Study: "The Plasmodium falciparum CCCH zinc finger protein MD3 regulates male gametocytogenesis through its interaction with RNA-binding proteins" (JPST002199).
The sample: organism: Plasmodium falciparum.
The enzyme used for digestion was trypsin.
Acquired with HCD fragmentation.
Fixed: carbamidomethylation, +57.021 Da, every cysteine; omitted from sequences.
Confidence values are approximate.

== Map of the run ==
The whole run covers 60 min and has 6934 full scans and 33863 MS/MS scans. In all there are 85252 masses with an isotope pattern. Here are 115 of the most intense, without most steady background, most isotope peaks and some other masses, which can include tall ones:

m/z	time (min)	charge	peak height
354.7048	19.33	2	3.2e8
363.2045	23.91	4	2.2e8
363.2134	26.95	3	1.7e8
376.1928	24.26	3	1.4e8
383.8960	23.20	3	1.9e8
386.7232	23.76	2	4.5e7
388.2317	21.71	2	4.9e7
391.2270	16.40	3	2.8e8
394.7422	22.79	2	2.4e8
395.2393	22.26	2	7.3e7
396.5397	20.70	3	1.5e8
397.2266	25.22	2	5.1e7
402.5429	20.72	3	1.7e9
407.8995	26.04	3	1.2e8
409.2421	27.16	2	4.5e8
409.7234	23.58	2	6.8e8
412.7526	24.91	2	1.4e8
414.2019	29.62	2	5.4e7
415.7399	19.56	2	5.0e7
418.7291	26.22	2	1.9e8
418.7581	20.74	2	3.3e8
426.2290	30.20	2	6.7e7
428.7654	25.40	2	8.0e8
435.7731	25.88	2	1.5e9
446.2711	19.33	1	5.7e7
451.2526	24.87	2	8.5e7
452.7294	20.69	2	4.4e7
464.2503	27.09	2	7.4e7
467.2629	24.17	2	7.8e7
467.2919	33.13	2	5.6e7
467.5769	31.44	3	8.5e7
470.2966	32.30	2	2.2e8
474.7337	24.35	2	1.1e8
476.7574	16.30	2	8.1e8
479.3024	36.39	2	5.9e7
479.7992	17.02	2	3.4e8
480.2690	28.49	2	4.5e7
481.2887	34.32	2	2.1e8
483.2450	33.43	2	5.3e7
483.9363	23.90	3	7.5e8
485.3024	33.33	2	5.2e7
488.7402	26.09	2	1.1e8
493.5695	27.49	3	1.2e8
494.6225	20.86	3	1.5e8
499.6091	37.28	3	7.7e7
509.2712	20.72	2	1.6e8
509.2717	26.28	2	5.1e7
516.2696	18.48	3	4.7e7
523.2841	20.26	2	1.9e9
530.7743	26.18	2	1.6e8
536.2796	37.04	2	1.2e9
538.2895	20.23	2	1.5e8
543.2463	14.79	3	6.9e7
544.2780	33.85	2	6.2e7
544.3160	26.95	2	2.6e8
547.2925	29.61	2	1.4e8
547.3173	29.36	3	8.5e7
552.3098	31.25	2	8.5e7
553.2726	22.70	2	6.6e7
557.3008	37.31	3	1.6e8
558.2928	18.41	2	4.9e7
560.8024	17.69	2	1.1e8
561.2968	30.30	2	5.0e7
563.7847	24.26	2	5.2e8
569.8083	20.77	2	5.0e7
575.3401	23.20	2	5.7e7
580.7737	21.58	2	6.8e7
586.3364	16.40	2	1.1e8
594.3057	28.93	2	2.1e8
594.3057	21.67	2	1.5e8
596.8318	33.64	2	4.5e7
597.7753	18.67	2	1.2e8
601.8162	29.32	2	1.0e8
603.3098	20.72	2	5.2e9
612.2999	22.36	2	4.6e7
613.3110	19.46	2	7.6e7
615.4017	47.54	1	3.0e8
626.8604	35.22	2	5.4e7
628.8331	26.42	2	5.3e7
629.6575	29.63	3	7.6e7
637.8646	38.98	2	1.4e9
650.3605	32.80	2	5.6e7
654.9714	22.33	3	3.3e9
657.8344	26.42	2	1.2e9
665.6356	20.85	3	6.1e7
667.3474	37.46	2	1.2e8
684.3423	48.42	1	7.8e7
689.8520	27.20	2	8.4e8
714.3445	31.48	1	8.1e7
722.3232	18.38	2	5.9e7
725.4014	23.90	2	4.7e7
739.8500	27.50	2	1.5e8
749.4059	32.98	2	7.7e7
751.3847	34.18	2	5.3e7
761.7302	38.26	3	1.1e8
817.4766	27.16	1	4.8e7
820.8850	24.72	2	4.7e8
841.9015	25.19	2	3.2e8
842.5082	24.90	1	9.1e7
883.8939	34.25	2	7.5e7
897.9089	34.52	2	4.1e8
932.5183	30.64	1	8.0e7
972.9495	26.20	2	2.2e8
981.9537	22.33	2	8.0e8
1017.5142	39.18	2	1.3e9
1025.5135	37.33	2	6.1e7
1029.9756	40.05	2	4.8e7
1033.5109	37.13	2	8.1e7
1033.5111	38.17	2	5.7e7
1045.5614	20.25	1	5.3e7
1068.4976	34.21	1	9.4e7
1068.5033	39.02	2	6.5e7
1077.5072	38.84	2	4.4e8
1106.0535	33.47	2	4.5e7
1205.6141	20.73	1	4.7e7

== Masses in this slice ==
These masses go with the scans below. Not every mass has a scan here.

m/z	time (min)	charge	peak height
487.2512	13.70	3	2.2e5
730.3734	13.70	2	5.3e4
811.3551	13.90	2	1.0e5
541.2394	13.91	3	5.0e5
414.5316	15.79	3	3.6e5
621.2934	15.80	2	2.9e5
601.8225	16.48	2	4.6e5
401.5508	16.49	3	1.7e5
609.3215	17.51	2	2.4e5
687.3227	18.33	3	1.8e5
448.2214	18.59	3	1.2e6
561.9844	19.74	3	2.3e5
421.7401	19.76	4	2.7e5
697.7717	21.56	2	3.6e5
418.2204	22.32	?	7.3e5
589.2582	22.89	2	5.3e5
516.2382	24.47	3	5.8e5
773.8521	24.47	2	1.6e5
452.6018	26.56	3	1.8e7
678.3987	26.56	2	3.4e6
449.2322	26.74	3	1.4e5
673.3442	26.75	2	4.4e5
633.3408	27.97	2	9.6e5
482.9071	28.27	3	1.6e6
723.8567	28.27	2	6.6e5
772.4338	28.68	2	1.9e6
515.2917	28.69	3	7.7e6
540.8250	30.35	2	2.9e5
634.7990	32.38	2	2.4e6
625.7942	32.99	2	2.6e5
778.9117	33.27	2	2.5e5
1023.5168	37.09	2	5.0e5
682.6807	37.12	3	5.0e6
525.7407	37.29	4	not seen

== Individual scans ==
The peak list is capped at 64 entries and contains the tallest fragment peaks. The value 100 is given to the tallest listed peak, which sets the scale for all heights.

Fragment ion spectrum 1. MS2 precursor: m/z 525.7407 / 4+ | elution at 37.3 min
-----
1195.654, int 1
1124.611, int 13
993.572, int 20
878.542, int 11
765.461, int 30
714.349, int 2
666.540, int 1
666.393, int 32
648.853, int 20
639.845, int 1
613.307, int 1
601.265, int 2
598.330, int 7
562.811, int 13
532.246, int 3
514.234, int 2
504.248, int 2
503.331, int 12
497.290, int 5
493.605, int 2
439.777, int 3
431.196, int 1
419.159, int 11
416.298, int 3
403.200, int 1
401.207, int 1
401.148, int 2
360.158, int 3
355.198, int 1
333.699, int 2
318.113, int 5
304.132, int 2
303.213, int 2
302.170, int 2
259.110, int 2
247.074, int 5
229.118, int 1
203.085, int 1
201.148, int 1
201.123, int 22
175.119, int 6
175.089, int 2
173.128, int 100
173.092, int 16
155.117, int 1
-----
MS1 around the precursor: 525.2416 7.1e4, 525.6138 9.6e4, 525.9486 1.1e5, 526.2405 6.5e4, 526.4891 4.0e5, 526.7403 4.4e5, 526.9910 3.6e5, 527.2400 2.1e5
First choice: unidentified

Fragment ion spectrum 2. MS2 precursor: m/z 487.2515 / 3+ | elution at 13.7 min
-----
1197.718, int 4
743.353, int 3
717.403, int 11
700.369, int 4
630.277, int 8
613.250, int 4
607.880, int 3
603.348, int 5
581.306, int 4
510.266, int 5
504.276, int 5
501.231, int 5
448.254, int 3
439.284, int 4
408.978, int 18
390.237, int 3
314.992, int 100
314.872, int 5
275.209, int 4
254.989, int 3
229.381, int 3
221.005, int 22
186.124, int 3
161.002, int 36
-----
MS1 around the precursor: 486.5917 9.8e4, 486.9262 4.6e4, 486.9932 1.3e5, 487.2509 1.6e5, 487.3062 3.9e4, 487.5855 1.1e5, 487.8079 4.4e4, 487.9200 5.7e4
First choice: KENEEINVNDKK
How sure: 99%
Ion assignments:
-----
1197.718, int 4 [?]
743.353, int 3 [b6]
717.403, int 11 [y6]
700.369, int 4 [y6-NH3]
630.277, int 8 [b5]
613.250, int 4 [b5-NH3]
607.880, int 3 [?]
603.348, int 5 [y5]
581.306, int 4 [?]
510.266, int 5 [?]
504.276, int 5 [y4]
501.231, int 5 [b4]
448.254, int 3 [?]
439.284, int 4 [?]
408.978, int 18 [?]
390.237, int 3 [y3]
314.992, int 100 [?]
314.872, int 5 [?]
275.209, int 4 [y2]
254.989, int 3 [?]
229.381, int 3 [?]
221.005, int 22 [?]
186.124, int 3 [?]
161.002, int 36 [?]
-----

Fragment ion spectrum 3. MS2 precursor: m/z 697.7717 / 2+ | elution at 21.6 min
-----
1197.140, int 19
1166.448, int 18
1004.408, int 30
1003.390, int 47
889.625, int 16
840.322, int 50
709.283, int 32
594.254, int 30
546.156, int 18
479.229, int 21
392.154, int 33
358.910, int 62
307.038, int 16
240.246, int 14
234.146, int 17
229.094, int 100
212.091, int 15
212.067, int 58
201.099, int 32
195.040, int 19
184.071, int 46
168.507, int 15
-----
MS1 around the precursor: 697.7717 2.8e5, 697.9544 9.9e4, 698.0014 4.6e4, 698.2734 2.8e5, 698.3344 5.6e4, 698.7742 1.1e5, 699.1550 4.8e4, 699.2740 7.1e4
First choice: NNYYMDDNMSK
How sure: 99%
Ion assignments:
-----
1197.140, int 19 [?]
1166.448, int 18 [y9]
1004.408, int 30 [?]
1003.390, int 47 [y8]
889.625, int 16 [?]
840.322, int 50 [y7]
709.283, int 32 [y6]
594.254, int 30 [y5]
546.156, int 18 [?]
479.229, int 21 [y4]
392.154, int 33 [b3]
358.910, int 62 [?]
307.038, int 16 [?]
240.246, int 14 [?]
234.146, int 17 [y2]
229.094, int 100 [b2]
212.091, int 15 [?]
212.067, int 58 [b2-NH3]
201.099, int 32 [a2]
195.040, int 19 [?]
184.071, int 46 [?]
168.507, int 15 [?]
-----

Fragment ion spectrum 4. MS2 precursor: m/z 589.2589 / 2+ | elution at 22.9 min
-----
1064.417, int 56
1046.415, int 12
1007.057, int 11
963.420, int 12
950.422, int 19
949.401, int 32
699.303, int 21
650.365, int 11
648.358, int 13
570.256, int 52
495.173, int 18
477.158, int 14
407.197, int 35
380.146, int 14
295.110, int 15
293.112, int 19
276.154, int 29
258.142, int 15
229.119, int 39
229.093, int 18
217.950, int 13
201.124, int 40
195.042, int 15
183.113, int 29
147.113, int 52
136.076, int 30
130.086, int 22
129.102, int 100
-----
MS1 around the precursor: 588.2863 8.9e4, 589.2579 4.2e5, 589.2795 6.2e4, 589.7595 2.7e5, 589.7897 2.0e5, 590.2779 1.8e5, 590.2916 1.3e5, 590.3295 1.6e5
First choice: IDSYEYMEK
How sure: 99%
Ion assignments:
-----
1064.417, int 56 [y8]
1046.415, int 12 [y8-H2O]
1007.057, int 11 [?]
963.420, int 12 [?]
950.422, int 19 [?]
949.401, int 32 [y7]
699.303, int 21 [y5]
650.365, int 11 [?]
648.358, int 13 [?]
570.256, int 52 [y4]
495.173, int 18 [internal DSYE]
477.158, int 14 [?]
407.197, int 35 [y3]
380.146, int 14 [internal SYE]
295.110, int 15 [internal YM]
293.112, int 19 [internal YE]
276.154, int 29 [y2]
258.142, int 15 [y2-H2O]
229.119, int 39 [b2]
229.093, int 18 [?]
217.950, int 13 [?]
201.124, int 40 [a2]
195.042, int 15 [?]
183.113, int 29 [?]
147.113, int 52 [y1]
136.076, int 30 [imm. Y]
130.086, int 22 [y1-NH3]
129.102, int 100 [y1-H2O]
-----

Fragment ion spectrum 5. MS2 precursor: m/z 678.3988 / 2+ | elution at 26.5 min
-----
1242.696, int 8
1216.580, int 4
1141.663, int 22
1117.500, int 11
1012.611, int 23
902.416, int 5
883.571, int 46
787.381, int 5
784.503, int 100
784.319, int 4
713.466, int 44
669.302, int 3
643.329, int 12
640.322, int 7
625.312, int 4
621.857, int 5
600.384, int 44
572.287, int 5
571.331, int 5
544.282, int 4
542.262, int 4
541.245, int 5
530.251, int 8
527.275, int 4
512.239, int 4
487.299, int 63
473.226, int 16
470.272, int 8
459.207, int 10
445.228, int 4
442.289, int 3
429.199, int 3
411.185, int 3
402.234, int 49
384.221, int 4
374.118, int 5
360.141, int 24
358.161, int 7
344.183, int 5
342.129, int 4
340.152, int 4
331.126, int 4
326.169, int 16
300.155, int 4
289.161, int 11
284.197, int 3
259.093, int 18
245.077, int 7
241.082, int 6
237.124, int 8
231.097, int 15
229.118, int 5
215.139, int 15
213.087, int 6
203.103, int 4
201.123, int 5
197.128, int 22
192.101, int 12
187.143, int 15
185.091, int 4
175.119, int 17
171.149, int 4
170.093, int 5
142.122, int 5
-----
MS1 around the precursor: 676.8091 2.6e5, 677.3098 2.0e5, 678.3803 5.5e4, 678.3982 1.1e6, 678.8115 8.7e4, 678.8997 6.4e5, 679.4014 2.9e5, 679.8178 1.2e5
First choice: ITEEVAIIPSKR
How sure: 99%
Ion assignments:
-----
1242.696, int 8 [y11]
1216.580, int 4 [?]
1141.663, int 22 [y10]
1117.500, int 11 [?]
1012.611, int 23 [y9]
902.416, int 5 [?]
883.571, int 46 [y8]
787.381, int 5 [?]
784.503, int 100 [y7]
784.319, int 4 [?]
713.466, int 44 [y6]
669.302, int 3 [?]
643.329, int 12 [b6]
640.322, int 7 [?]
625.312, int 4 [b6-H2O]
621.857, int 5 [y11++]
600.384, int 44 [y5]
572.287, int 5 [b5]
571.331, int 5 [y10++]
544.282, int 4 [?]
542.262, int 4 [?]
541.245, int 5 [?]
530.251, int 8 [?]
527.275, int 4 [?]
512.239, int 4 [?]
487.299, int 63 [y4]
473.226, int 16 [b4]
470.272, int 8 [y4-NH3]
459.207, int 10 [internal TEEV]
445.228, int 4 [a4]
442.289, int 3 [y8++]
429.199, int 3 [internal EEVA]
411.185, int 3 [?]
402.234, int 49 [?]
384.221, int 4 [?]
374.118, int 5 [?]
360.141, int 24 [internal TEE]
358.161, int 7 [internal EEV]
344.183, int 5 [b3]
342.129, int 4 [internal TEE-H2O]
340.152, int 4 [internal EEV-H2O]
331.126, int 4 [?]
326.169, int 16 [b3-H2O]
300.155, int 4 [internal EVA]
289.161, int 11 [?]
284.197, int 3 [internal VAI]
259.093, int 18 [internal EE]
245.077, int 7 [?]
241.082, int 6 [internal EE-H2O]
237.124, int 8 [?]
231.097, int 15 [internal TE]
229.118, int 5 [internal EV]
215.139, int 15 [b2]
213.087, int 6 [internal TE-H2O]
203.103, int 4 [internal TE-CO]
201.123, int 5 [internal EV-CO]
197.128, int 22 [b2-H2O]
192.101, int 12 [?]
187.143, int 15 [a2]
185.091, int 4 [internal PS]
175.119, int 17 [y1]
171.149, int 4 [?]
170.093, int 5 [?]
142.122, int 5 [?]
-----

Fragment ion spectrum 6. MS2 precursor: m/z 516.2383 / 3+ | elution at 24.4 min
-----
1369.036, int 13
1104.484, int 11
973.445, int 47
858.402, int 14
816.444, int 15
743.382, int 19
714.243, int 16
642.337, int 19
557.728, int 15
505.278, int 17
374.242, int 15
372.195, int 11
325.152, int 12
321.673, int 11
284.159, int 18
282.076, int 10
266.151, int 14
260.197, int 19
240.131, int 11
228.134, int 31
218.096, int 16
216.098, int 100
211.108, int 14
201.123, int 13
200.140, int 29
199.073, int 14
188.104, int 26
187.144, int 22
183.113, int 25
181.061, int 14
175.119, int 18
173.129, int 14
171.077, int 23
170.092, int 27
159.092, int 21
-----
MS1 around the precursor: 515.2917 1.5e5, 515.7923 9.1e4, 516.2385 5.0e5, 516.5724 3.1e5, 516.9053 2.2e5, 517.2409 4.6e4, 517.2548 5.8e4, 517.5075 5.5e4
First choice: TNINMDDTHMNIK
How sure: 99%
Ion assignments:
-----
1369.036, int 13 [?]
1104.484, int 11 [y9]
973.445, int 47 [y8]
858.402, int 14 [y7]
816.444, int 15 [?]
743.382, int 19 [y6]
714.243, int 16 [?]
642.337, int 19 [y5]
557.728, int 15 [?]
505.278, int 17 [y4]
374.242, int 15 [y3]
372.195, int 11 [y6++]
325.152, int 12 [?]
321.673, int 11 [y5++]
284.159, int 18 [?]
282.076, int 10 [?]
266.151, int 14 [?]
260.197, int 19 [y2]
240.131, int 11 [?]
228.134, int 31 [internal NI]
218.096, int 16 [?]
216.098, int 100 [b2]
211.108, int 14 [?]
201.123, int 13 [?]
200.140, int 29 [internal NI-CO]
199.073, int 14 [b2-NH3]
188.104, int 26 [a2]
187.144, int 22 [?]
183.113, int 25 [?]
181.061, int 14 [?]
175.119, int 18 [?]
173.129, int 14 [?]
171.077, int 23 [?]
170.092, int 27 [?]
159.092, int 21 [?]
-----

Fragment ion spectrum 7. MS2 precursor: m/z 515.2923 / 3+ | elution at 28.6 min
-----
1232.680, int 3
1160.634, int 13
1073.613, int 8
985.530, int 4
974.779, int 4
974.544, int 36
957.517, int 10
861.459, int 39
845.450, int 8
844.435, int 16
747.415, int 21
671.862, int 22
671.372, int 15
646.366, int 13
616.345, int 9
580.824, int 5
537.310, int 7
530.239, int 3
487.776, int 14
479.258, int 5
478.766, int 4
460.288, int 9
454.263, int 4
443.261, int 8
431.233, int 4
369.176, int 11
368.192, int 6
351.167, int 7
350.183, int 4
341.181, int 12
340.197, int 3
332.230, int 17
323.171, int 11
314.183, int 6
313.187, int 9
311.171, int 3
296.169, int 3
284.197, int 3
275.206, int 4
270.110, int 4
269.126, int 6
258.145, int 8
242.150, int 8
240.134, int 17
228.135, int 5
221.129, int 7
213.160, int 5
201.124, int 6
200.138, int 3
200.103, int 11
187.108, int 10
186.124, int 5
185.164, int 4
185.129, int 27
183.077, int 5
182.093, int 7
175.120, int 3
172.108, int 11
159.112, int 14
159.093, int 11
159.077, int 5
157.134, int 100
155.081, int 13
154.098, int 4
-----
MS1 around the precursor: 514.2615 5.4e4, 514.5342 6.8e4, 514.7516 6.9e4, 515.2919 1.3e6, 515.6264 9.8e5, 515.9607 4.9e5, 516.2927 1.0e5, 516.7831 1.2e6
First choice: ALQASVLNTWQGKK
How sure: 99%
Ion assignments:
-----
1232.680, int 3 [?]
1160.634, int 13 [y10]
1073.613, int 8 [y9]
985.530, int 4 [?]
974.779, int 4 [?]
974.544, int 36 [y8]
957.517, int 10 [y8-NH3]
861.459, int 39 [y7]
845.450, int 8 [?]
844.435, int 16 [y7-NH3]
747.415, int 21 [y6]
671.862, int 22 [y12-NH3++]
671.372, int 15 [y12-H2O++]
646.366, int 13 [y5]
616.345, int 9 [y11++]
580.824, int 5 [y10++]
537.310, int 7 [y9++]
530.239, int 3 [internal NTWQ]
487.776, int 14 [y8++]
479.258, int 5 [y8-NH3++]
478.766, int 4 [y8-H2O++]
460.288, int 9 [y4]
454.263, int 4 [?]
443.261, int 8 [y4-NH3]
431.233, int 4 [y7++]
369.176, int 11 [?]
368.192, int 6 [?]
351.167, int 7 [?]
350.183, int 4 [?]
341.181, int 12 [?]
340.197, int 3 [?]
332.230, int 17 [y3]
323.171, int 11 [?]
314.183, int 6 [internal QGK]
313.187, int 9 [b3]
311.171, int 3 [?]
296.169, int 3 [?]
284.197, int 3 [?]
275.206, int 4 [y2]
270.110, int 4 [?]
269.126, int 6 [?]
258.145, int 8 [internal ASV]
242.150, int 8 [internal LQ]
240.134, int 17 [internal ASV-H2O]
228.135, int 5 [internal LN]
221.129, int 7 [?]
213.160, int 5 [internal VL]
201.124, int 6 [?]
200.138, int 3 [internal LN-CO]
200.103, int 11 [internal QA]
187.108, int 10 [internal SV]
186.124, int 5 [internal GK]
185.164, int 4 [internal VL-CO]
185.129, int 27 [b2]
183.077, int 5 [?]
182.093, int 7 [?]
175.120, int 3 [?]
172.108, int 11 [internal QA-CO]
159.112, int 14 [internal SV-CO]
159.093, int 11 [imm. W]
159.077, int 5 [internal AS]
157.134, int 100 [a2]
155.081, int 13 [?]
154.098, int 4 [?]
-----

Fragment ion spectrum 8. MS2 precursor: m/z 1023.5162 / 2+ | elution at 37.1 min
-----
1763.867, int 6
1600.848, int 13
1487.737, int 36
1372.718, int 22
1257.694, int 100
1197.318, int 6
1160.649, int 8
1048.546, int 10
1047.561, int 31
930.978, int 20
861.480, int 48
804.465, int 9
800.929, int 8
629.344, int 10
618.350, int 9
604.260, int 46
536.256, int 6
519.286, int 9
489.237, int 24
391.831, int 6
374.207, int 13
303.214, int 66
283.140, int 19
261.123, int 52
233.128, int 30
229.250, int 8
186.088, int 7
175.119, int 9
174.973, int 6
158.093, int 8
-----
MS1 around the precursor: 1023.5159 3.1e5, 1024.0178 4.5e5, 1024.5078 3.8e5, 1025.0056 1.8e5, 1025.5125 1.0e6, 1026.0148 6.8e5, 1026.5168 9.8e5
First choice: NAPYIDDPLWGSVVTDKR
How sure: 99%
Ion assignments:
-----
1763.867, int 6 [y15]
1600.848, int 13 [y14]
1487.737, int 36 [y13]
1372.718, int 22 [y12]
1257.694, int 100 [y11]
1197.318, int 6 [?]
1160.649, int 8 [y10]
1048.546, int 10 [?]
1047.561, int 31 [y9]
930.978, int 20 [y16++]
861.480, int 48 [y8]
804.465, int 9 [y7]
800.929, int 8 [y14++]
629.344, int 10 [y11++]
618.350, int 9 [y5]
604.260, int 46 [internal PYIDD]
536.256, int 6 [?]
519.286, int 9 [y4]
489.237, int 24 [internal PYID]
391.831, int 6 [?]
374.207, int 13 [internal PYI]
303.214, int 66 [y2]
283.140, int 19 [b3]
261.123, int 52 [internal PY]
233.128, int 30 [internal PY-CO]
229.250, int 8 [?]
186.088, int 7 [b2]
175.119, int 9 [y1]
174.973, int 6 [?]
158.093, int 8 [a2]
-----

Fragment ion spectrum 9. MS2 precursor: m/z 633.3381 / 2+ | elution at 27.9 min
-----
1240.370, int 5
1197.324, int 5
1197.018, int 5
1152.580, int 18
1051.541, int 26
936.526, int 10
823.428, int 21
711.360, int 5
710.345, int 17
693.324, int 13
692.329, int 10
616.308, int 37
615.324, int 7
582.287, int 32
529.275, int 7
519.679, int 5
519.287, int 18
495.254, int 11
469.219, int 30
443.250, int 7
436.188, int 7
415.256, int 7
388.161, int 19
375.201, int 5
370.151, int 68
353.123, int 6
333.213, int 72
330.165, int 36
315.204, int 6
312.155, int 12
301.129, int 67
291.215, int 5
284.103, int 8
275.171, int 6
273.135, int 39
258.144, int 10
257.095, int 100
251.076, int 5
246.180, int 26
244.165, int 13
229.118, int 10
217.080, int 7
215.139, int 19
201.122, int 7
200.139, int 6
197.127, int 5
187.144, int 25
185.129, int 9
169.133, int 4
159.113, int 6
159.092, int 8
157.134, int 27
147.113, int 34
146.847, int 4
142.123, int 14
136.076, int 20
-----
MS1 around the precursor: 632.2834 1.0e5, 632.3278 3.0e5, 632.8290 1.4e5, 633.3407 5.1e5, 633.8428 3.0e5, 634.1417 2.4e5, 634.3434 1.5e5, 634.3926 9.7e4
First choice: ITDLLQSGYQK
How sure: 99%
Ion assignments:
-----
1240.370, int 5 [?]
1197.324, int 5 [?]
1197.018, int 5 [?]
1152.580, int 18 [y10]
1051.541, int 26 [y9]
936.526, int 10 [?]
823.428, int 21 [y7]
711.360, int 5 [?]
710.345, int 17 [y6]
693.324, int 13 [y6-NH3]
692.329, int 10 [y6-H2O]
616.308, int 37 [?]
615.324, int 7 [?]
582.287, int 32 [y5]
529.275, int 7 [?]
519.679, int 5 [?]
519.287, int 18 [?]
495.254, int 11 [y4]
469.219, int 30 [?]
443.250, int 7 [b4]
436.188, int 7 [?]
415.256, int 7 [a4]
388.161, int 19 [?]
375.201, int 5 [?]
370.151, int 68 [?]
353.123, int 6 [?]
333.213, int 72 [?]
330.165, int 36 [b3]
315.204, int 6 [?]
312.155, int 12 [b3-H2O]
301.129, int 67 [?]
291.215, int 5 [?]
284.103, int 8 [?]
275.171, int 6 [y2]
273.135, int 39 [?]
258.144, int 10 [y2-NH3]
257.095, int 100 [?]
251.076, int 5 [?]
246.180, int 26 [?]
244.165, int 13 [?]
229.118, int 10 [?]
217.080, int 7 [?]
215.139, int 19 [b2]
201.122, int 7 [?]
200.139, int 6 [?]
197.127, int 5 [b2-H2O]
187.144, int 25 [a2]
185.129, int 9 [?]
169.133, int 4 [?]
159.113, int 6 [?]
159.092, int 8 [?]
157.134, int 27 [?]
147.113, int 34 [y1]
146.847, int 4 [?]
142.123, int 14 [?]
136.076, int 20 [imm. Y]
-----

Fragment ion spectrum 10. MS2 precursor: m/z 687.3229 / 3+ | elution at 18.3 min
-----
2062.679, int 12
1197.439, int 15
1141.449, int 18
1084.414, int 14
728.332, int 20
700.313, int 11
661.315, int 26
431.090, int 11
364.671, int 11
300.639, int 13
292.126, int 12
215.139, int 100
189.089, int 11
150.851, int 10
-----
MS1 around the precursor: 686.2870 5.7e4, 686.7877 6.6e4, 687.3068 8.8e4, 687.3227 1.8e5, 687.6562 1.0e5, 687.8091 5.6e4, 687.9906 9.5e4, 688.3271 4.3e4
First choice: KENNNQVETDNLNGDVEK
How sure: 60%
Also possible: another sequence or form (40%)
Ion assignments:
-----
2062.679, int 12 [?]
1197.439, int 15 [?]
1141.449, int 18 [?]
1084.414, int 14 [?]
728.332, int 20 [b6]
700.313, int 11 [b12++]
661.315, int 26 [y6]
431.090, int 11 [?]
364.671, int 11 [b6++]
300.639, int 13 [b5++]
292.126, int 12 [b5-NH3++]
215.139, int 100 [?]
189.089, int 11 [?]
150.851, int 10 [?]
-----

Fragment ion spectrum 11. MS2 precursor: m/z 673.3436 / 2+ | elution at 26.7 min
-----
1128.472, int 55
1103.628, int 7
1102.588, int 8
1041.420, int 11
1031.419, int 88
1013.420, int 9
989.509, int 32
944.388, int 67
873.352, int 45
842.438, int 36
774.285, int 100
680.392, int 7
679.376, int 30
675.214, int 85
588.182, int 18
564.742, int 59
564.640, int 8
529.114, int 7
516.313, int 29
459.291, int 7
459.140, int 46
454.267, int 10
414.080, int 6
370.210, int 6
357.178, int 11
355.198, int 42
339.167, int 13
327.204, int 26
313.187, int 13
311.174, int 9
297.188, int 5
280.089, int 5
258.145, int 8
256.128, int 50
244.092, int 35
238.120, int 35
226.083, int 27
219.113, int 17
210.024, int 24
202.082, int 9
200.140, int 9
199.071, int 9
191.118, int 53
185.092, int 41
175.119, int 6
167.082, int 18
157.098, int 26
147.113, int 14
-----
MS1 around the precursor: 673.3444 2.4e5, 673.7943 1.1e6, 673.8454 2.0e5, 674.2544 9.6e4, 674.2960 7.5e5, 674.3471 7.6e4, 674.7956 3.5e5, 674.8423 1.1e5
First choice: ENLFYYGPSKK
How sure: 99%
Ion assignments:
-----
1128.472, int 55 [?]
1103.628, int 7 [?]
1102.588, int 8 [y9]
1041.420, int 11 [?]
1031.419, int 88 [?]
1013.420, int 9 [?]
989.509, int 32 [y8]
944.388, int 67 [?]
873.352, int 45 [?]
842.438, int 36 [y7]
774.285, int 100 [?]
680.392, int 7 [?]
679.376, int 30 [y6]
675.214, int 85 [?]
588.182, int 18 [?]
564.742, int 59 [?]
564.640, int 8 [?]
529.114, int 7 [?]
516.313, int 29 [y5]
459.291, int 7 [y4]
459.140, int 46 [?]
454.267, int 10 [?]
414.080, int 6 [?]
370.210, int 6 [?]
357.178, int 11 [b3]
355.198, int 42 [?]
339.167, int 13 [b3-H2O]
327.204, int 26 [?]
313.187, int 13 [?]
311.174, int 9 [?]
297.188, int 5 [?]
280.089, int 5 [?]
258.145, int 8 [?]
256.128, int 50 [?]
244.092, int 35 [b2]
238.120, int 35 [?]
226.083, int 27 [b2-H2O]
219.113, int 17 [?]
210.024, int 24 [?]
202.082, int 9 [?]
200.140, int 9 [?]
199.071, int 9 [?]
191.118, int 53 [?]
185.092, int 41 [?]
175.119, int 6 [?]
167.082, int 18 [?]
157.098, int 26 [?]
147.113, int 14 [y1]
-----

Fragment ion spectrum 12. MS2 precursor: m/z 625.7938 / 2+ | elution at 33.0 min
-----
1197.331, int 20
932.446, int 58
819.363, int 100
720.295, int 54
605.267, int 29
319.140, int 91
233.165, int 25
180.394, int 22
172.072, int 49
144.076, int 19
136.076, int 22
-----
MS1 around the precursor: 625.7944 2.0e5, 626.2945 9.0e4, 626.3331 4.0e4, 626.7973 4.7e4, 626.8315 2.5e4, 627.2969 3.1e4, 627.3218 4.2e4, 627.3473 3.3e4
First choice: NGFIVDD[-18.0106]GEFR
How sure: 70%
Also possible: NGFIVDDGE[-18.0106]FR (10%); another sequence or form (20%)
The fragments leave the site open.
Ion assignments (top candidate):
-----
1197.331, int 20 [?]
932.446, int 58 [y8]
819.363, int 100 [y7]
720.295, int 54 [y6]
605.267, int 29 [y5]
319.140, int 91 [b3]
233.165, int 25 [?]
180.394, int 22 [?]
172.072, int 49 [b2]
144.076, int 19 [a2]
136.076, int 22 [?]
-----

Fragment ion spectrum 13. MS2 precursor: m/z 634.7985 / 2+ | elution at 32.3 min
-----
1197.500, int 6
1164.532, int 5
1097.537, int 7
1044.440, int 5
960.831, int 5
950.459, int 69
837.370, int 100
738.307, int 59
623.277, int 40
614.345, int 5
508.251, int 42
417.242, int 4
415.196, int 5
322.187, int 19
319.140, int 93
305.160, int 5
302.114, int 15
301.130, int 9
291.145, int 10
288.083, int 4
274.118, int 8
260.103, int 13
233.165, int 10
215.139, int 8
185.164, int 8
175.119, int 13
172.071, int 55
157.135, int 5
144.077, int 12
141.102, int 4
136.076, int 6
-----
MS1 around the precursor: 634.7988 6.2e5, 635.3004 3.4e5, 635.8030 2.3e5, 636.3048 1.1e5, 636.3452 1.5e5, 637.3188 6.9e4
First choice: NGFIVDDGEFR
How sure: 99%
Ion assignments:
-----
1197.500, int 6 [?]
1164.532, int 5 [?]
1097.537, int 7 [y9]
1044.440, int 5 [?]
960.831, int 5 [?]
950.459, int 69 [y8]
837.370, int 100 [y7]
738.307, int 59 [y6]
623.277, int 40 [y5]
614.345, int 5 [?]
508.251, int 42 [y4]
417.242, int 4 [?]
415.196, int 5 [b4-NH3]
322.187, int 19 [y2]
319.140, int 93 [b3]
305.160, int 5 [y2-NH3]
302.114, int 15 [b3-NH3]
301.130, int 9 [b3-H2O]
291.145, int 10 [a3]
288.083, int 4 [internal DDG]
274.118, int 8 [?]
260.103, int 13 [?]
233.165, int 10 [?]
215.139, int 8 [?]
185.164, int 8 [?]
175.119, int 13 [y1]
172.071, int 55 [b2]
157.135, int 5 [?]
144.077, int 12 [a2]
141.102, int 4 [?]
136.076, int 6 [?]
-----

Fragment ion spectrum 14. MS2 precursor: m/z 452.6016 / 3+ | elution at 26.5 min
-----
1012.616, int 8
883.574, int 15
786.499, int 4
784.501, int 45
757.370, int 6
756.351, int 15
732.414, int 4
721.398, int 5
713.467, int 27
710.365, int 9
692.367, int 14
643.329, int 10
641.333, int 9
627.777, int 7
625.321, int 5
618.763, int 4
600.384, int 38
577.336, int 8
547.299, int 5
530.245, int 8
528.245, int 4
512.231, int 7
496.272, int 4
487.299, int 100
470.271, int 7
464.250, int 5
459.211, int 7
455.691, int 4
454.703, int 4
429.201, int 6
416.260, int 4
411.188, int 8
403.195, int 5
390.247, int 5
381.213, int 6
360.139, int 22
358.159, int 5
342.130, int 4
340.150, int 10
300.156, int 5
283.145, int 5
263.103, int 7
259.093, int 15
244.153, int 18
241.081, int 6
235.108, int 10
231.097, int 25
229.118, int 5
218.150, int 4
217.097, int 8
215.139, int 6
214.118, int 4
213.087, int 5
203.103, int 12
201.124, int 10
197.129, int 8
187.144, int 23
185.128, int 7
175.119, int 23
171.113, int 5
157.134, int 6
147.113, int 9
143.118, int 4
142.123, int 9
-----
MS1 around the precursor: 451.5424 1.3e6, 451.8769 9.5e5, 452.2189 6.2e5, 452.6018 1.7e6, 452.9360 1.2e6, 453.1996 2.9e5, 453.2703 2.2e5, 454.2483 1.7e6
The same neutral mass as scan 5, at another charge and at about the same time. Recurring here: that scan's b6, y1, y4, y5, y6, y7, y8 and y9.
First choice: ITEEVAIIPSKR
How sure: 99%
Ion assignments:
-----
1012.616, int 8 [y9]
883.574, int 15 [y8]
786.499, int 4 [?]
784.501, int 45 [y7]
757.370, int 6 [?]
756.351, int 15 [?]
732.414, int 4 [?]
721.398, int 5 [?]
713.467, int 27 [y6]
710.365, int 9 [?]
692.367, int 14 [?]
643.329, int 10 [b6]
641.333, int 9 [?]
627.777, int 7 [?]
625.321, int 5 [b6-H2O]
618.763, int 4 [?]
600.384, int 38 [y5]
577.336, int 8 [?]
547.299, int 5 [?]
530.245, int 8 [?]
528.245, int 4 [?]
512.231, int 7 [?]
496.272, int 4 [?]
487.299, int 100 [y4]
470.271, int 7 [y4-NH3]
464.250, int 5 [?]
459.211, int 7 [internal TEEV]
455.691, int 4 [?]
454.703, int 4 [?]
429.201, int 6 [internal EEVA]
416.260, int 4 [?]
411.188, int 8 [?]
403.195, int 5 [?]
390.247, int 5 [y3]
381.213, int 6 [?]
360.139, int 22 [internal TEE]
358.159, int 5 [internal EEV]
342.130, int 4 [internal TEE-H2O]
340.150, int 10 [internal EEV-H2O]
300.156, int 5 [internal EVA]
283.145, int 5 [?]
263.103, int 7 [?]
259.093, int 15 [internal EE]
244.153, int 18 [y4++]
241.081, int 6 [internal EE-H2O]
235.108, int 10 [?]
231.097, int 25 [internal TE]
229.118, int 5 [internal EV]
218.150, int 4 [?]
217.097, int 8 [?]
215.139, int 6 [b2]
214.118, int 4 [?]
213.087, int 5 [internal TE-H2O]
203.103, int 12 [internal TE-CO]
201.124, int 10 [internal EV-CO]
197.129, int 8 [b2-H2O]
187.144, int 23 [a2]
185.128, int 7 [internal AI]
175.119, int 23 [y1]
171.113, int 5 [internal VA]
157.134, int 6 [internal AI-CO]
147.113, int 9 [?]
143.118, int 4 [internal VA-CO]
142.123, int 9 [?]
-----

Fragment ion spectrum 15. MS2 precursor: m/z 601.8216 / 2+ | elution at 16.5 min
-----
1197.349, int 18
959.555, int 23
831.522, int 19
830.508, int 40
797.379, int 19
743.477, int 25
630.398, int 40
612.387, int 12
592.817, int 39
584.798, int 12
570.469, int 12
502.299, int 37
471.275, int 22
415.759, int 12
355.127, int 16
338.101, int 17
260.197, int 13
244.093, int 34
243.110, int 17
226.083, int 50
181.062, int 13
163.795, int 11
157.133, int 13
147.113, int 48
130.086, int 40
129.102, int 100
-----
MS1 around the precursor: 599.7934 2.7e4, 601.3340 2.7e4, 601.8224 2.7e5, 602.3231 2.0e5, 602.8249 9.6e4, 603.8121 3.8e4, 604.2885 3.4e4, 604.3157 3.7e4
First choice: ENESLKNQLK
How sure: 99%
Ion assignments:
-----
1197.349, int 18 [?]
959.555, int 23 [y8]
831.522, int 19 [?]
830.508, int 40 [y7]
797.379, int 19 [b7-H2O]
743.477, int 25 [y6]
630.398, int 40 [y5]
612.387, int 12 [?]
592.817, int 39 [precursor-H2O++]
584.798, int 12 [?]
570.469, int 12 [?]
502.299, int 37 [y4]
471.275, int 22 [y8-H2O++]
415.759, int 12 [y7++]
355.127, int 16 [b3-H2O]
338.101, int 17 [?]
260.197, int 13 [y2]
244.093, int 34 [b2]
243.110, int 17 [internal NQ]
226.083, int 50 [b2-H2O]
181.062, int 13 [?]
163.795, int 11 [?]
157.133, int 13 [?]
147.113, int 48 [y1]
130.086, int 40 [y1-NH3]
129.102, int 100 [y1-H2O]
-----

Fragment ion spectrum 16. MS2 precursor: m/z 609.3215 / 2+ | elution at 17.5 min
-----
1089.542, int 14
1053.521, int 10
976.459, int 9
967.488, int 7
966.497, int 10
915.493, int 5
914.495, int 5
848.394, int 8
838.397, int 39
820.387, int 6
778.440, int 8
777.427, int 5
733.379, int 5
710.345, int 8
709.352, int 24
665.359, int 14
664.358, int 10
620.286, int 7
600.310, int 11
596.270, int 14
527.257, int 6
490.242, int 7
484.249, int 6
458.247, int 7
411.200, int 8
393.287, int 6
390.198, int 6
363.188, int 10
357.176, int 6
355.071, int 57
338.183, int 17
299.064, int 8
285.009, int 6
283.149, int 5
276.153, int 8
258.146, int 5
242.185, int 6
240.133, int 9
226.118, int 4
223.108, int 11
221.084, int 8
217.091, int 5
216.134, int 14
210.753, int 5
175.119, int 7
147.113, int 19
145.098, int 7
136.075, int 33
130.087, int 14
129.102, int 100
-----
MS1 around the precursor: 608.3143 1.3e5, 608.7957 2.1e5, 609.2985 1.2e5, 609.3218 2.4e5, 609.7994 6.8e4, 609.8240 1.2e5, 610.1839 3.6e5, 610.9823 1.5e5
First choice: KLQDLTENEK
How sure: 99%
Ion assignments:
-----
1089.542, int 14 [y9]
1053.521, int 10 [b9-H2O]
976.459, int 9 [y8]
967.488, int 7 [?]
966.497, int 10 [?]
915.493, int 5 [?]
914.495, int 5 [?]
848.394, int 8 [y7]
838.397, int 39 [?]
820.387, int 6 [?]
778.440, int 8 [?]
777.427, int 5 [?]
733.379, int 5 [y6]
710.345, int 8 [?]
709.352, int 24 [?]
665.359, int 14 [?]
664.358, int 10 [?]
620.286, int 7 [y5]
600.310, int 11 [precursor-H2O++]
596.270, int 14 [?]
527.257, int 6 [b9-H2O++]
490.242, int 7 [?]
484.249, int 6 [?]
458.247, int 7 [?]
411.200, int 8 [?]
393.287, int 6 [?]
390.198, int 6 [y3]
363.188, int 10 [?]
357.176, int 6 [internal LQD]
355.071, int 57 [?]
338.183, int 17 [?]
299.064, int 8 [?]
285.009, int 6 [?]
283.149, int 5 [?]
276.153, int 8 [y2]
258.146, int 5 [y2-H2O]
242.185, int 6 [b2]
240.133, int 9 [?]
226.118, int 4 [?]
223.108, int 11 [?]
221.084, int 8 [?]
217.091, int 5 [?]
216.134, int 14 [?]
210.753, int 5 [?]
175.119, int 7 [?]
147.113, int 19 [y1]
145.098, int 7 [?]
136.075, int 33 [?]
130.087, int 14 [y1-NH3]
129.102, int 100 [y1-H2O]
-----

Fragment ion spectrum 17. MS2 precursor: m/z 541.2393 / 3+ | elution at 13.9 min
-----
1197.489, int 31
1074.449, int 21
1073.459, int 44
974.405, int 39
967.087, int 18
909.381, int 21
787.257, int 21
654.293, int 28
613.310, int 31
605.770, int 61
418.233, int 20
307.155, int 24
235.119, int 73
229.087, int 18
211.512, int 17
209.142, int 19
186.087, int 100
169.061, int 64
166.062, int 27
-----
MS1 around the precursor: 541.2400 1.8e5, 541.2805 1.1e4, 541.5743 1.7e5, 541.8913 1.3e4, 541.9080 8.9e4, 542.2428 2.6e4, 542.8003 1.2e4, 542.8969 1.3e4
First choice: GQEPHVDDMHNNTK
How sure: 90%
Ion assignments:
-----
1197.489, int 31 [?]
1074.449, int 21 [?]
1073.459, int 44 [y9]
974.405, int 39 [y8]
967.087, int 18 [?]
909.381, int 21 [?]
787.257, int 21 [?]
654.293, int 28 [y11++]
613.310, int 31 [y5]
605.770, int 61 [y10++]
418.233, int 20 [?]
307.155, int 24 [y5++]
235.119, int 73 [internal PH]
229.087, int 18 [?]
211.512, int 17 [?]
209.142, int 19 [?]
186.087, int 100 [b2]
169.061, int 64 [b2-NH3]
166.062, int 27 [?]
-----

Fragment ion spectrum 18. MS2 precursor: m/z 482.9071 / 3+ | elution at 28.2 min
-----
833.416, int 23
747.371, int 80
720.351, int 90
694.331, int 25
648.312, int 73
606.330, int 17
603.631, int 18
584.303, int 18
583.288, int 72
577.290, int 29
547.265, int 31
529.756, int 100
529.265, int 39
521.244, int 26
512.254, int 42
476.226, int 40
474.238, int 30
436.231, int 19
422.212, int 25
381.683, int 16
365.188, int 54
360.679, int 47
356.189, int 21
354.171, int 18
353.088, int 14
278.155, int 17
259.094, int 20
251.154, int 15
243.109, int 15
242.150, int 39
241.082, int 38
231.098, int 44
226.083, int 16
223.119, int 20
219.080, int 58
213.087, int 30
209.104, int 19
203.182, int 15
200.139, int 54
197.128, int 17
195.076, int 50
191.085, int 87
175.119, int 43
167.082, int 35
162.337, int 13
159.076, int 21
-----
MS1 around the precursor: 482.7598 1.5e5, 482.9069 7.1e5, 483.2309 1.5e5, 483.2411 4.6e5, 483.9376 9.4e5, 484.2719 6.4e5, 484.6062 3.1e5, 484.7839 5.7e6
First choice: EELQNIHAFSMK
How sure: 99%
Ion assignments:
-----
833.416, int 23 [?]
747.371, int 80 [?]
720.351, int 90 [y6]
694.331, int 25 [?]
648.312, int 73 [?]
606.330, int 17 [?]
603.631, int 18 [?]
584.303, int 18 [?]
583.288, int 72 [y5]
577.290, int 29 [?]
547.265, int 31 [?]
529.756, int 100 [y9-NH3++]
529.265, int 39 [y9-H2O++]
521.244, int 26 [?]
512.254, int 42 [y4]
476.226, int 40 [?]
474.238, int 30 [y8++]
436.231, int 19 [internal NIHA]
422.212, int 25 [?]
381.683, int 16 [?]
365.188, int 54 [y3]
360.679, int 47 [y6++]
356.189, int 21 [?]
354.171, int 18 [b3-H2O]
353.088, int 14 [?]
278.155, int 17 [y2]
259.094, int 20 [b2]
251.154, int 15 [?]
243.109, int 15 [?]
242.150, int 39 [?]
241.082, int 38 [b2-H2O]
231.098, int 44 [a2]
226.083, int 16 [?]
223.119, int 20 [?]
219.080, int 58 [?]
213.087, int 30 [?]
209.104, int 19 [?]
203.182, int 15 [?]
200.139, int 54 [?]
197.128, int 17 [?]
195.076, int 50 [?]
191.085, int 87 [?]
175.119, int 43 [?]
167.082, int 35 [?]
162.337, int 13 [?]
159.076, int 21 [?]
-----

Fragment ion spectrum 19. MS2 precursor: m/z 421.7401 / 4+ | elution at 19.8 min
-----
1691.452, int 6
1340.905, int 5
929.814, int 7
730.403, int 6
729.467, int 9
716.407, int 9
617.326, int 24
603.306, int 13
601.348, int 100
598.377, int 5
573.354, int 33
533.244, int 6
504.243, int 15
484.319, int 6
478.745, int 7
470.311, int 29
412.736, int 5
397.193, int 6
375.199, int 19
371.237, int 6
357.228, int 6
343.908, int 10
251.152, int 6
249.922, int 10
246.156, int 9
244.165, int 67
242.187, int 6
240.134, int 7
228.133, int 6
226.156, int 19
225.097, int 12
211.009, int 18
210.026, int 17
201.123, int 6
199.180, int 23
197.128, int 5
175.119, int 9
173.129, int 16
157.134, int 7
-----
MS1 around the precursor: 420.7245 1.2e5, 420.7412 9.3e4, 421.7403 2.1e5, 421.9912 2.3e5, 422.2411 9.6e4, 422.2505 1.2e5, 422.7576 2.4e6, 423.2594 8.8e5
First choice: IKELINQNKVEEAR
How sure: 90%
Ion assignments:
-----
1691.452, int 6 [?]
1340.905, int 5 [?]
929.814, int 7 [?]
730.403, int 6 [?]
729.467, int 9 [?]
716.407, int 9 [?]
617.326, int 24 [?]
603.306, int 13 [y5]
601.348, int 100 [?]
598.377, int 5 [?]
573.354, int 33 [?]
533.244, int 6 [?]
504.243, int 15 [y4]
484.319, int 6 [b4]
478.745, int 7 [y8-NH3++]
470.311, int 29 [?]
412.736, int 5 [?]
397.193, int 6 [?]
375.199, int 19 [y3]
371.237, int 6 [?]
357.228, int 6 [?]
343.908, int 10 [?]
251.152, int 6 [?]
249.922, int 10 [?]
246.156, int 9 [y2]
244.165, int 67 [?]
242.187, int 6 [b2]
240.134, int 7 [?]
228.133, int 6 [?]
226.156, int 19 [?]
225.097, int 12 [?]
211.009, int 18 [?]
210.026, int 17 [?]
201.123, int 6 [?]
199.180, int 23 [?]
197.128, int 5 [?]
175.119, int 9 [y1]
173.129, int 16 [?]
157.134, int 7 [?]
-----

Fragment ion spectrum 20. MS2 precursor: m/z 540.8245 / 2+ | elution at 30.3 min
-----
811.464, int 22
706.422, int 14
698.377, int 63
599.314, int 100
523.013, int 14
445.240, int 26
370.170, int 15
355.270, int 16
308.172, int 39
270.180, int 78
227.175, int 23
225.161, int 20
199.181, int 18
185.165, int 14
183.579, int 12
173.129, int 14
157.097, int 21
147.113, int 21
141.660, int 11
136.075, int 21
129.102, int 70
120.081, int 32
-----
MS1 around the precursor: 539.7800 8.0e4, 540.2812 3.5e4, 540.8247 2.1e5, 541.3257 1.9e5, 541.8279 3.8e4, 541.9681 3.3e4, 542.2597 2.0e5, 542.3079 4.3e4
First choice: GVLLVGPPGSGK
How sure: 99%
Ion assignments:
-----
811.464, int 22 [y9]
706.422, int 14 [?]
698.377, int 63 [y8]
599.314, int 100 [y7]
523.013, int 14 [?]
445.240, int 26 [y5]
370.170, int 15 [?]
355.270, int 16 [?]
308.172, int 39 [?]
270.180, int 78 [b3]
227.175, int 23 [internal LL]
225.161, int 20 [?]
199.181, int 18 [internal LL-CO]
185.165, int 14 [?]
183.579, int 12 [?]
173.129, int 14 [?]
157.097, int 21 [b2]
147.113, int 21 [y1]
141.660, int 11 [?]
136.075, int 21 [?]
129.102, int 70 [a2]
120.081, int 32 [?]
-----

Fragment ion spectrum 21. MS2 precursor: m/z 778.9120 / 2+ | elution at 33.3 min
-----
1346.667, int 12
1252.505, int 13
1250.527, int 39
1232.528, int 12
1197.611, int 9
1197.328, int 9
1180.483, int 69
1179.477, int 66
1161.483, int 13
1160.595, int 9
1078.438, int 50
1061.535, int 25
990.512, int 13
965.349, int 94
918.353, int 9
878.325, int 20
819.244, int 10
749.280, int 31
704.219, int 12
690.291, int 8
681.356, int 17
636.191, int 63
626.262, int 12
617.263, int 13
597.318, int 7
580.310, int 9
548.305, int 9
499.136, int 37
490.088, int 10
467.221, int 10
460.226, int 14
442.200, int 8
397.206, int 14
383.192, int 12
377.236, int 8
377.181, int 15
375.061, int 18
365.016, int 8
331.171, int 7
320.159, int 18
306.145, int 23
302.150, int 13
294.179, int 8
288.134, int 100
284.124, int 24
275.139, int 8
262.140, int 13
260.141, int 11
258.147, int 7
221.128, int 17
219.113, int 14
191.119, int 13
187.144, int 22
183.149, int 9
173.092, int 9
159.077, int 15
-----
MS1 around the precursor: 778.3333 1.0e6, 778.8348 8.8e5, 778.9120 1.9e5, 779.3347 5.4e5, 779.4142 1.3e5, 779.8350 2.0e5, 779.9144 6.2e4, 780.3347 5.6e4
First choice: LPADVAEELATTAQK
How sure: 90%
Ion assignments:
-----
1346.667, int 12 [y13]
1252.505, int 13 [?]
1250.527, int 39 [?]
1232.528, int 12 [?]
1197.611, int 9 [?]
1197.328, int 9 [?]
1180.483, int 69 [?]
1179.477, int 66 [?]
1161.483, int 13 [?]
1160.595, int 9 [y11]
1078.438, int 50 [?]
1061.535, int 25 [y10]
990.512, int 13 [y9]
965.349, int 94 [?]
918.353, int 9 [?]
878.325, int 20 [?]
819.244, int 10 [?]
749.280, int 31 [?]
704.219, int 12 [?]
690.291, int 8 [?]
681.356, int 17 [?]
636.191, int 63 [?]
626.262, int 12 [?]
617.263, int 13 [?]
597.318, int 7 [?]
580.310, int 9 [?]
548.305, int 9 [y5]
499.136, int 37 [?]
490.088, int 10 [?]
467.221, int 10 [?]
460.226, int 14 [?]
442.200, int 8 [?]
397.206, int 14 [b4]
383.192, int 12 [?]
377.236, int 8 [?]
377.181, int 15 [?]
375.061, int 18 [?]
365.016, int 8 [?]
331.171, int 7 [?]
320.159, int 18 [?]
306.145, int 23 [?]
302.150, int 13 [?]
294.179, int 8 [?]
288.134, int 100 [?]
284.124, int 24 [?]
275.139, int 8 [?]
262.140, int 13 [?]
260.141, int 11 [?]
258.147, int 7 [y2-NH3]
221.128, int 17 [?]
219.113, int 14 [?]
191.119, int 13 [?]
187.144, int 22 [?]
183.149, int 9 [a2]
173.092, int 9 [?]
159.077, int 15 [?]
-----

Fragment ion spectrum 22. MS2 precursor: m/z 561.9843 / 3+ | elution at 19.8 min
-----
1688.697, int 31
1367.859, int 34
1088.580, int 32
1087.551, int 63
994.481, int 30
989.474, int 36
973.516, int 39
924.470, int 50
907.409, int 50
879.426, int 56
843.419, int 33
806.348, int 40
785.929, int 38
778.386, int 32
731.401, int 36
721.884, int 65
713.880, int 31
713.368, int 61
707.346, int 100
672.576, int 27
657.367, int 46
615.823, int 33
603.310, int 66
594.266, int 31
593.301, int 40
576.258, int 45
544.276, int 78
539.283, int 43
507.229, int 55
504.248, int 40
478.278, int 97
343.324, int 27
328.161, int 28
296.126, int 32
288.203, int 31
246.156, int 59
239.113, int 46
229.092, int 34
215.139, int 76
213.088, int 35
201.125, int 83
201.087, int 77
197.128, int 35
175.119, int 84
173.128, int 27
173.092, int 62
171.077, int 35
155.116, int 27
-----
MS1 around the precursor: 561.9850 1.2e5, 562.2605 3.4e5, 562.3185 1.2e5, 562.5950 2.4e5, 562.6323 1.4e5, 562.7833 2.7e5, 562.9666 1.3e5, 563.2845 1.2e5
Same neutral mass as scan 19, at another charge and at about the same time. Recurring here: that scan's y1, y2, y4 and y5.
First choice: IKELINQNKVEEAR
How sure: 99%
Ion assignments:
-----
1688.697, int 31 [?]
1367.859, int 34 [?]
1088.580, int 32 [?]
1087.551, int 63 [y9]
994.481, int 30 [?]
989.474, int 36 [?]
973.516, int 39 [y8]
924.470, int 50 [?]
907.409, int 50 [?]
879.426, int 56 [?]
843.419, int 33 [?]
806.348, int 40 [?]
785.929, int 38 [y13++]
778.386, int 32 [?]
731.401, int 36 [y6]
721.884, int 65 [y12++]
713.880, int 31 [?]
713.368, int 61 [y12-NH3++]
707.346, int 100 [?]
672.576, int 27 [?]
657.367, int 46 [y11++]
615.823, int 33 [?]
603.310, int 66 [y5]
594.266, int 31 [?]
593.301, int 40 [?]
576.258, int 45 [?]
544.276, int 78 [y9++]
539.283, int 43 [?]
507.229, int 55 [?]
504.248, int 40 [y4]
478.278, int 97 [?]
343.324, int 27 [?]
328.161, int 28 [?]
296.126, int 32 [?]
288.203, int 31 [?]
246.156, int 59 [y2]
239.113, int 46 [?]
229.092, int 34 [?]
215.139, int 76 [?]
213.088, int 35 [?]
201.125, int 83 [?]
201.087, int 77 [?]
197.128, int 35 [?]
175.119, int 84 [y1]
173.128, int 27 [?]
173.092, int 62 [?]
171.077, int 35 [?]
155.116, int 27 [?]
-----
Another precursor seems to contribute: HTGPNSPDTANDGFVR (3+), giving b2 239.11, y4 478.28, b5 507.23, y5 593.30, b6 594.27, y6 707.35, y7 778.39, b8 806.35

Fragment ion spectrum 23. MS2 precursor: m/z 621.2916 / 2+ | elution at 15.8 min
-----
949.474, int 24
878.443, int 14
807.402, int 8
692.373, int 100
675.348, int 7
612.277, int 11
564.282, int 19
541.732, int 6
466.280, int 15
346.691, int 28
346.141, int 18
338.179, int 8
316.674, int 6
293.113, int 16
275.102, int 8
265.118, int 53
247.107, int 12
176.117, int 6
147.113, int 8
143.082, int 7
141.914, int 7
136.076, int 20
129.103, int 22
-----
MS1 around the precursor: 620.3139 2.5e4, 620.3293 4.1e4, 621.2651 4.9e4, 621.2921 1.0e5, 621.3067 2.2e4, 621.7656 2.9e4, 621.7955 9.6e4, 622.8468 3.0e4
First choice: EYAADPEYRK
How sure: 99%
Ion assignments:
-----
949.474, int 24 [y8]
878.443, int 14 [y7]
807.402, int 8 [y6]
692.373, int 100 [y5]
675.348, int 7 [y5-NH3]
612.277, int 11 [?]
564.282, int 19 [?]
541.732, int 6 [?]
466.280, int 15 [y3]
346.691, int 28 [y5++]
346.141, int 18 [b3-H2O]
338.179, int 8 [y5-NH3++]
316.674, int 6 [?]
293.113, int 16 [b2]
275.102, int 8 [b2-H2O]
265.118, int 53 [a2]
247.107, int 12 [?]
176.117, int 6 [?]
147.113, int 8 [y1]
143.082, int 7 [internal AA]
141.914, int 7 [?]
136.076, int 20 [imm. Y]
129.103, int 22 [y1-H2O]
-----

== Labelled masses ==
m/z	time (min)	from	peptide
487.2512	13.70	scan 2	KENEEINVNDKK
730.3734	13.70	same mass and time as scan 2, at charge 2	KENEEINVNDKK
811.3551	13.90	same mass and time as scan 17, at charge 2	GQEPHVDDMHNNTK
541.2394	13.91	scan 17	GQEPHVDDMHNNTK
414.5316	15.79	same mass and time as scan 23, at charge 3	EYAADPEYRK
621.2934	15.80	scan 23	EYAADPEYRK
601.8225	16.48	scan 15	ENESLKNQLK
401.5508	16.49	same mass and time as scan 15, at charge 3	ENESLKNQLK
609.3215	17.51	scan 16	KLQDLTENEK
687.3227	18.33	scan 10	KENNNQVETDNLNGDVEK (uncertain)
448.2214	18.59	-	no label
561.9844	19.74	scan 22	IKELINQNKVEEAR
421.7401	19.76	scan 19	IKELINQNKVEEAR
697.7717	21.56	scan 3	NNYYMDDNMSK
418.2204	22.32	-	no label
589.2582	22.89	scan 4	IDSYEYMEK
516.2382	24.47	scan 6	TNINMDDTHMNIK
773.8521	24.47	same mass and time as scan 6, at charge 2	TNINMDDTHMNIK
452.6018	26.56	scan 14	ITEEVAIIPSKR
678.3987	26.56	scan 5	ITEEVAIIPSKR
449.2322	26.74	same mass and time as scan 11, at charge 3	ENLFYYGPSKK
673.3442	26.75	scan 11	ENLFYYGPSKK
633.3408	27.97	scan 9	ITDLLQSGYQK
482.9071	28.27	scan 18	EELQNIHAFSMK
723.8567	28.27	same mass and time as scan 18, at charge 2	EELQNIHAFSMK
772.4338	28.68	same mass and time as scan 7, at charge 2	ALQASVLNTWQGKK
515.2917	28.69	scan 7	ALQASVLNTWQGKK
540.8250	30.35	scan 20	GVLLVGPPGSGK
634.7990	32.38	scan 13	NGFIVDDGEFR
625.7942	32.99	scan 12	NGFIVDD[-18.0106]GEFR (site uncertain)
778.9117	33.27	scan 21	LPADVAEELATTAQK
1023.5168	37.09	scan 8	NAPYIDDPLWGSVVTDKR
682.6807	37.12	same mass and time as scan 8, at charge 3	NAPYIDDPLWGSVVTDKR
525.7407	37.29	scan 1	no label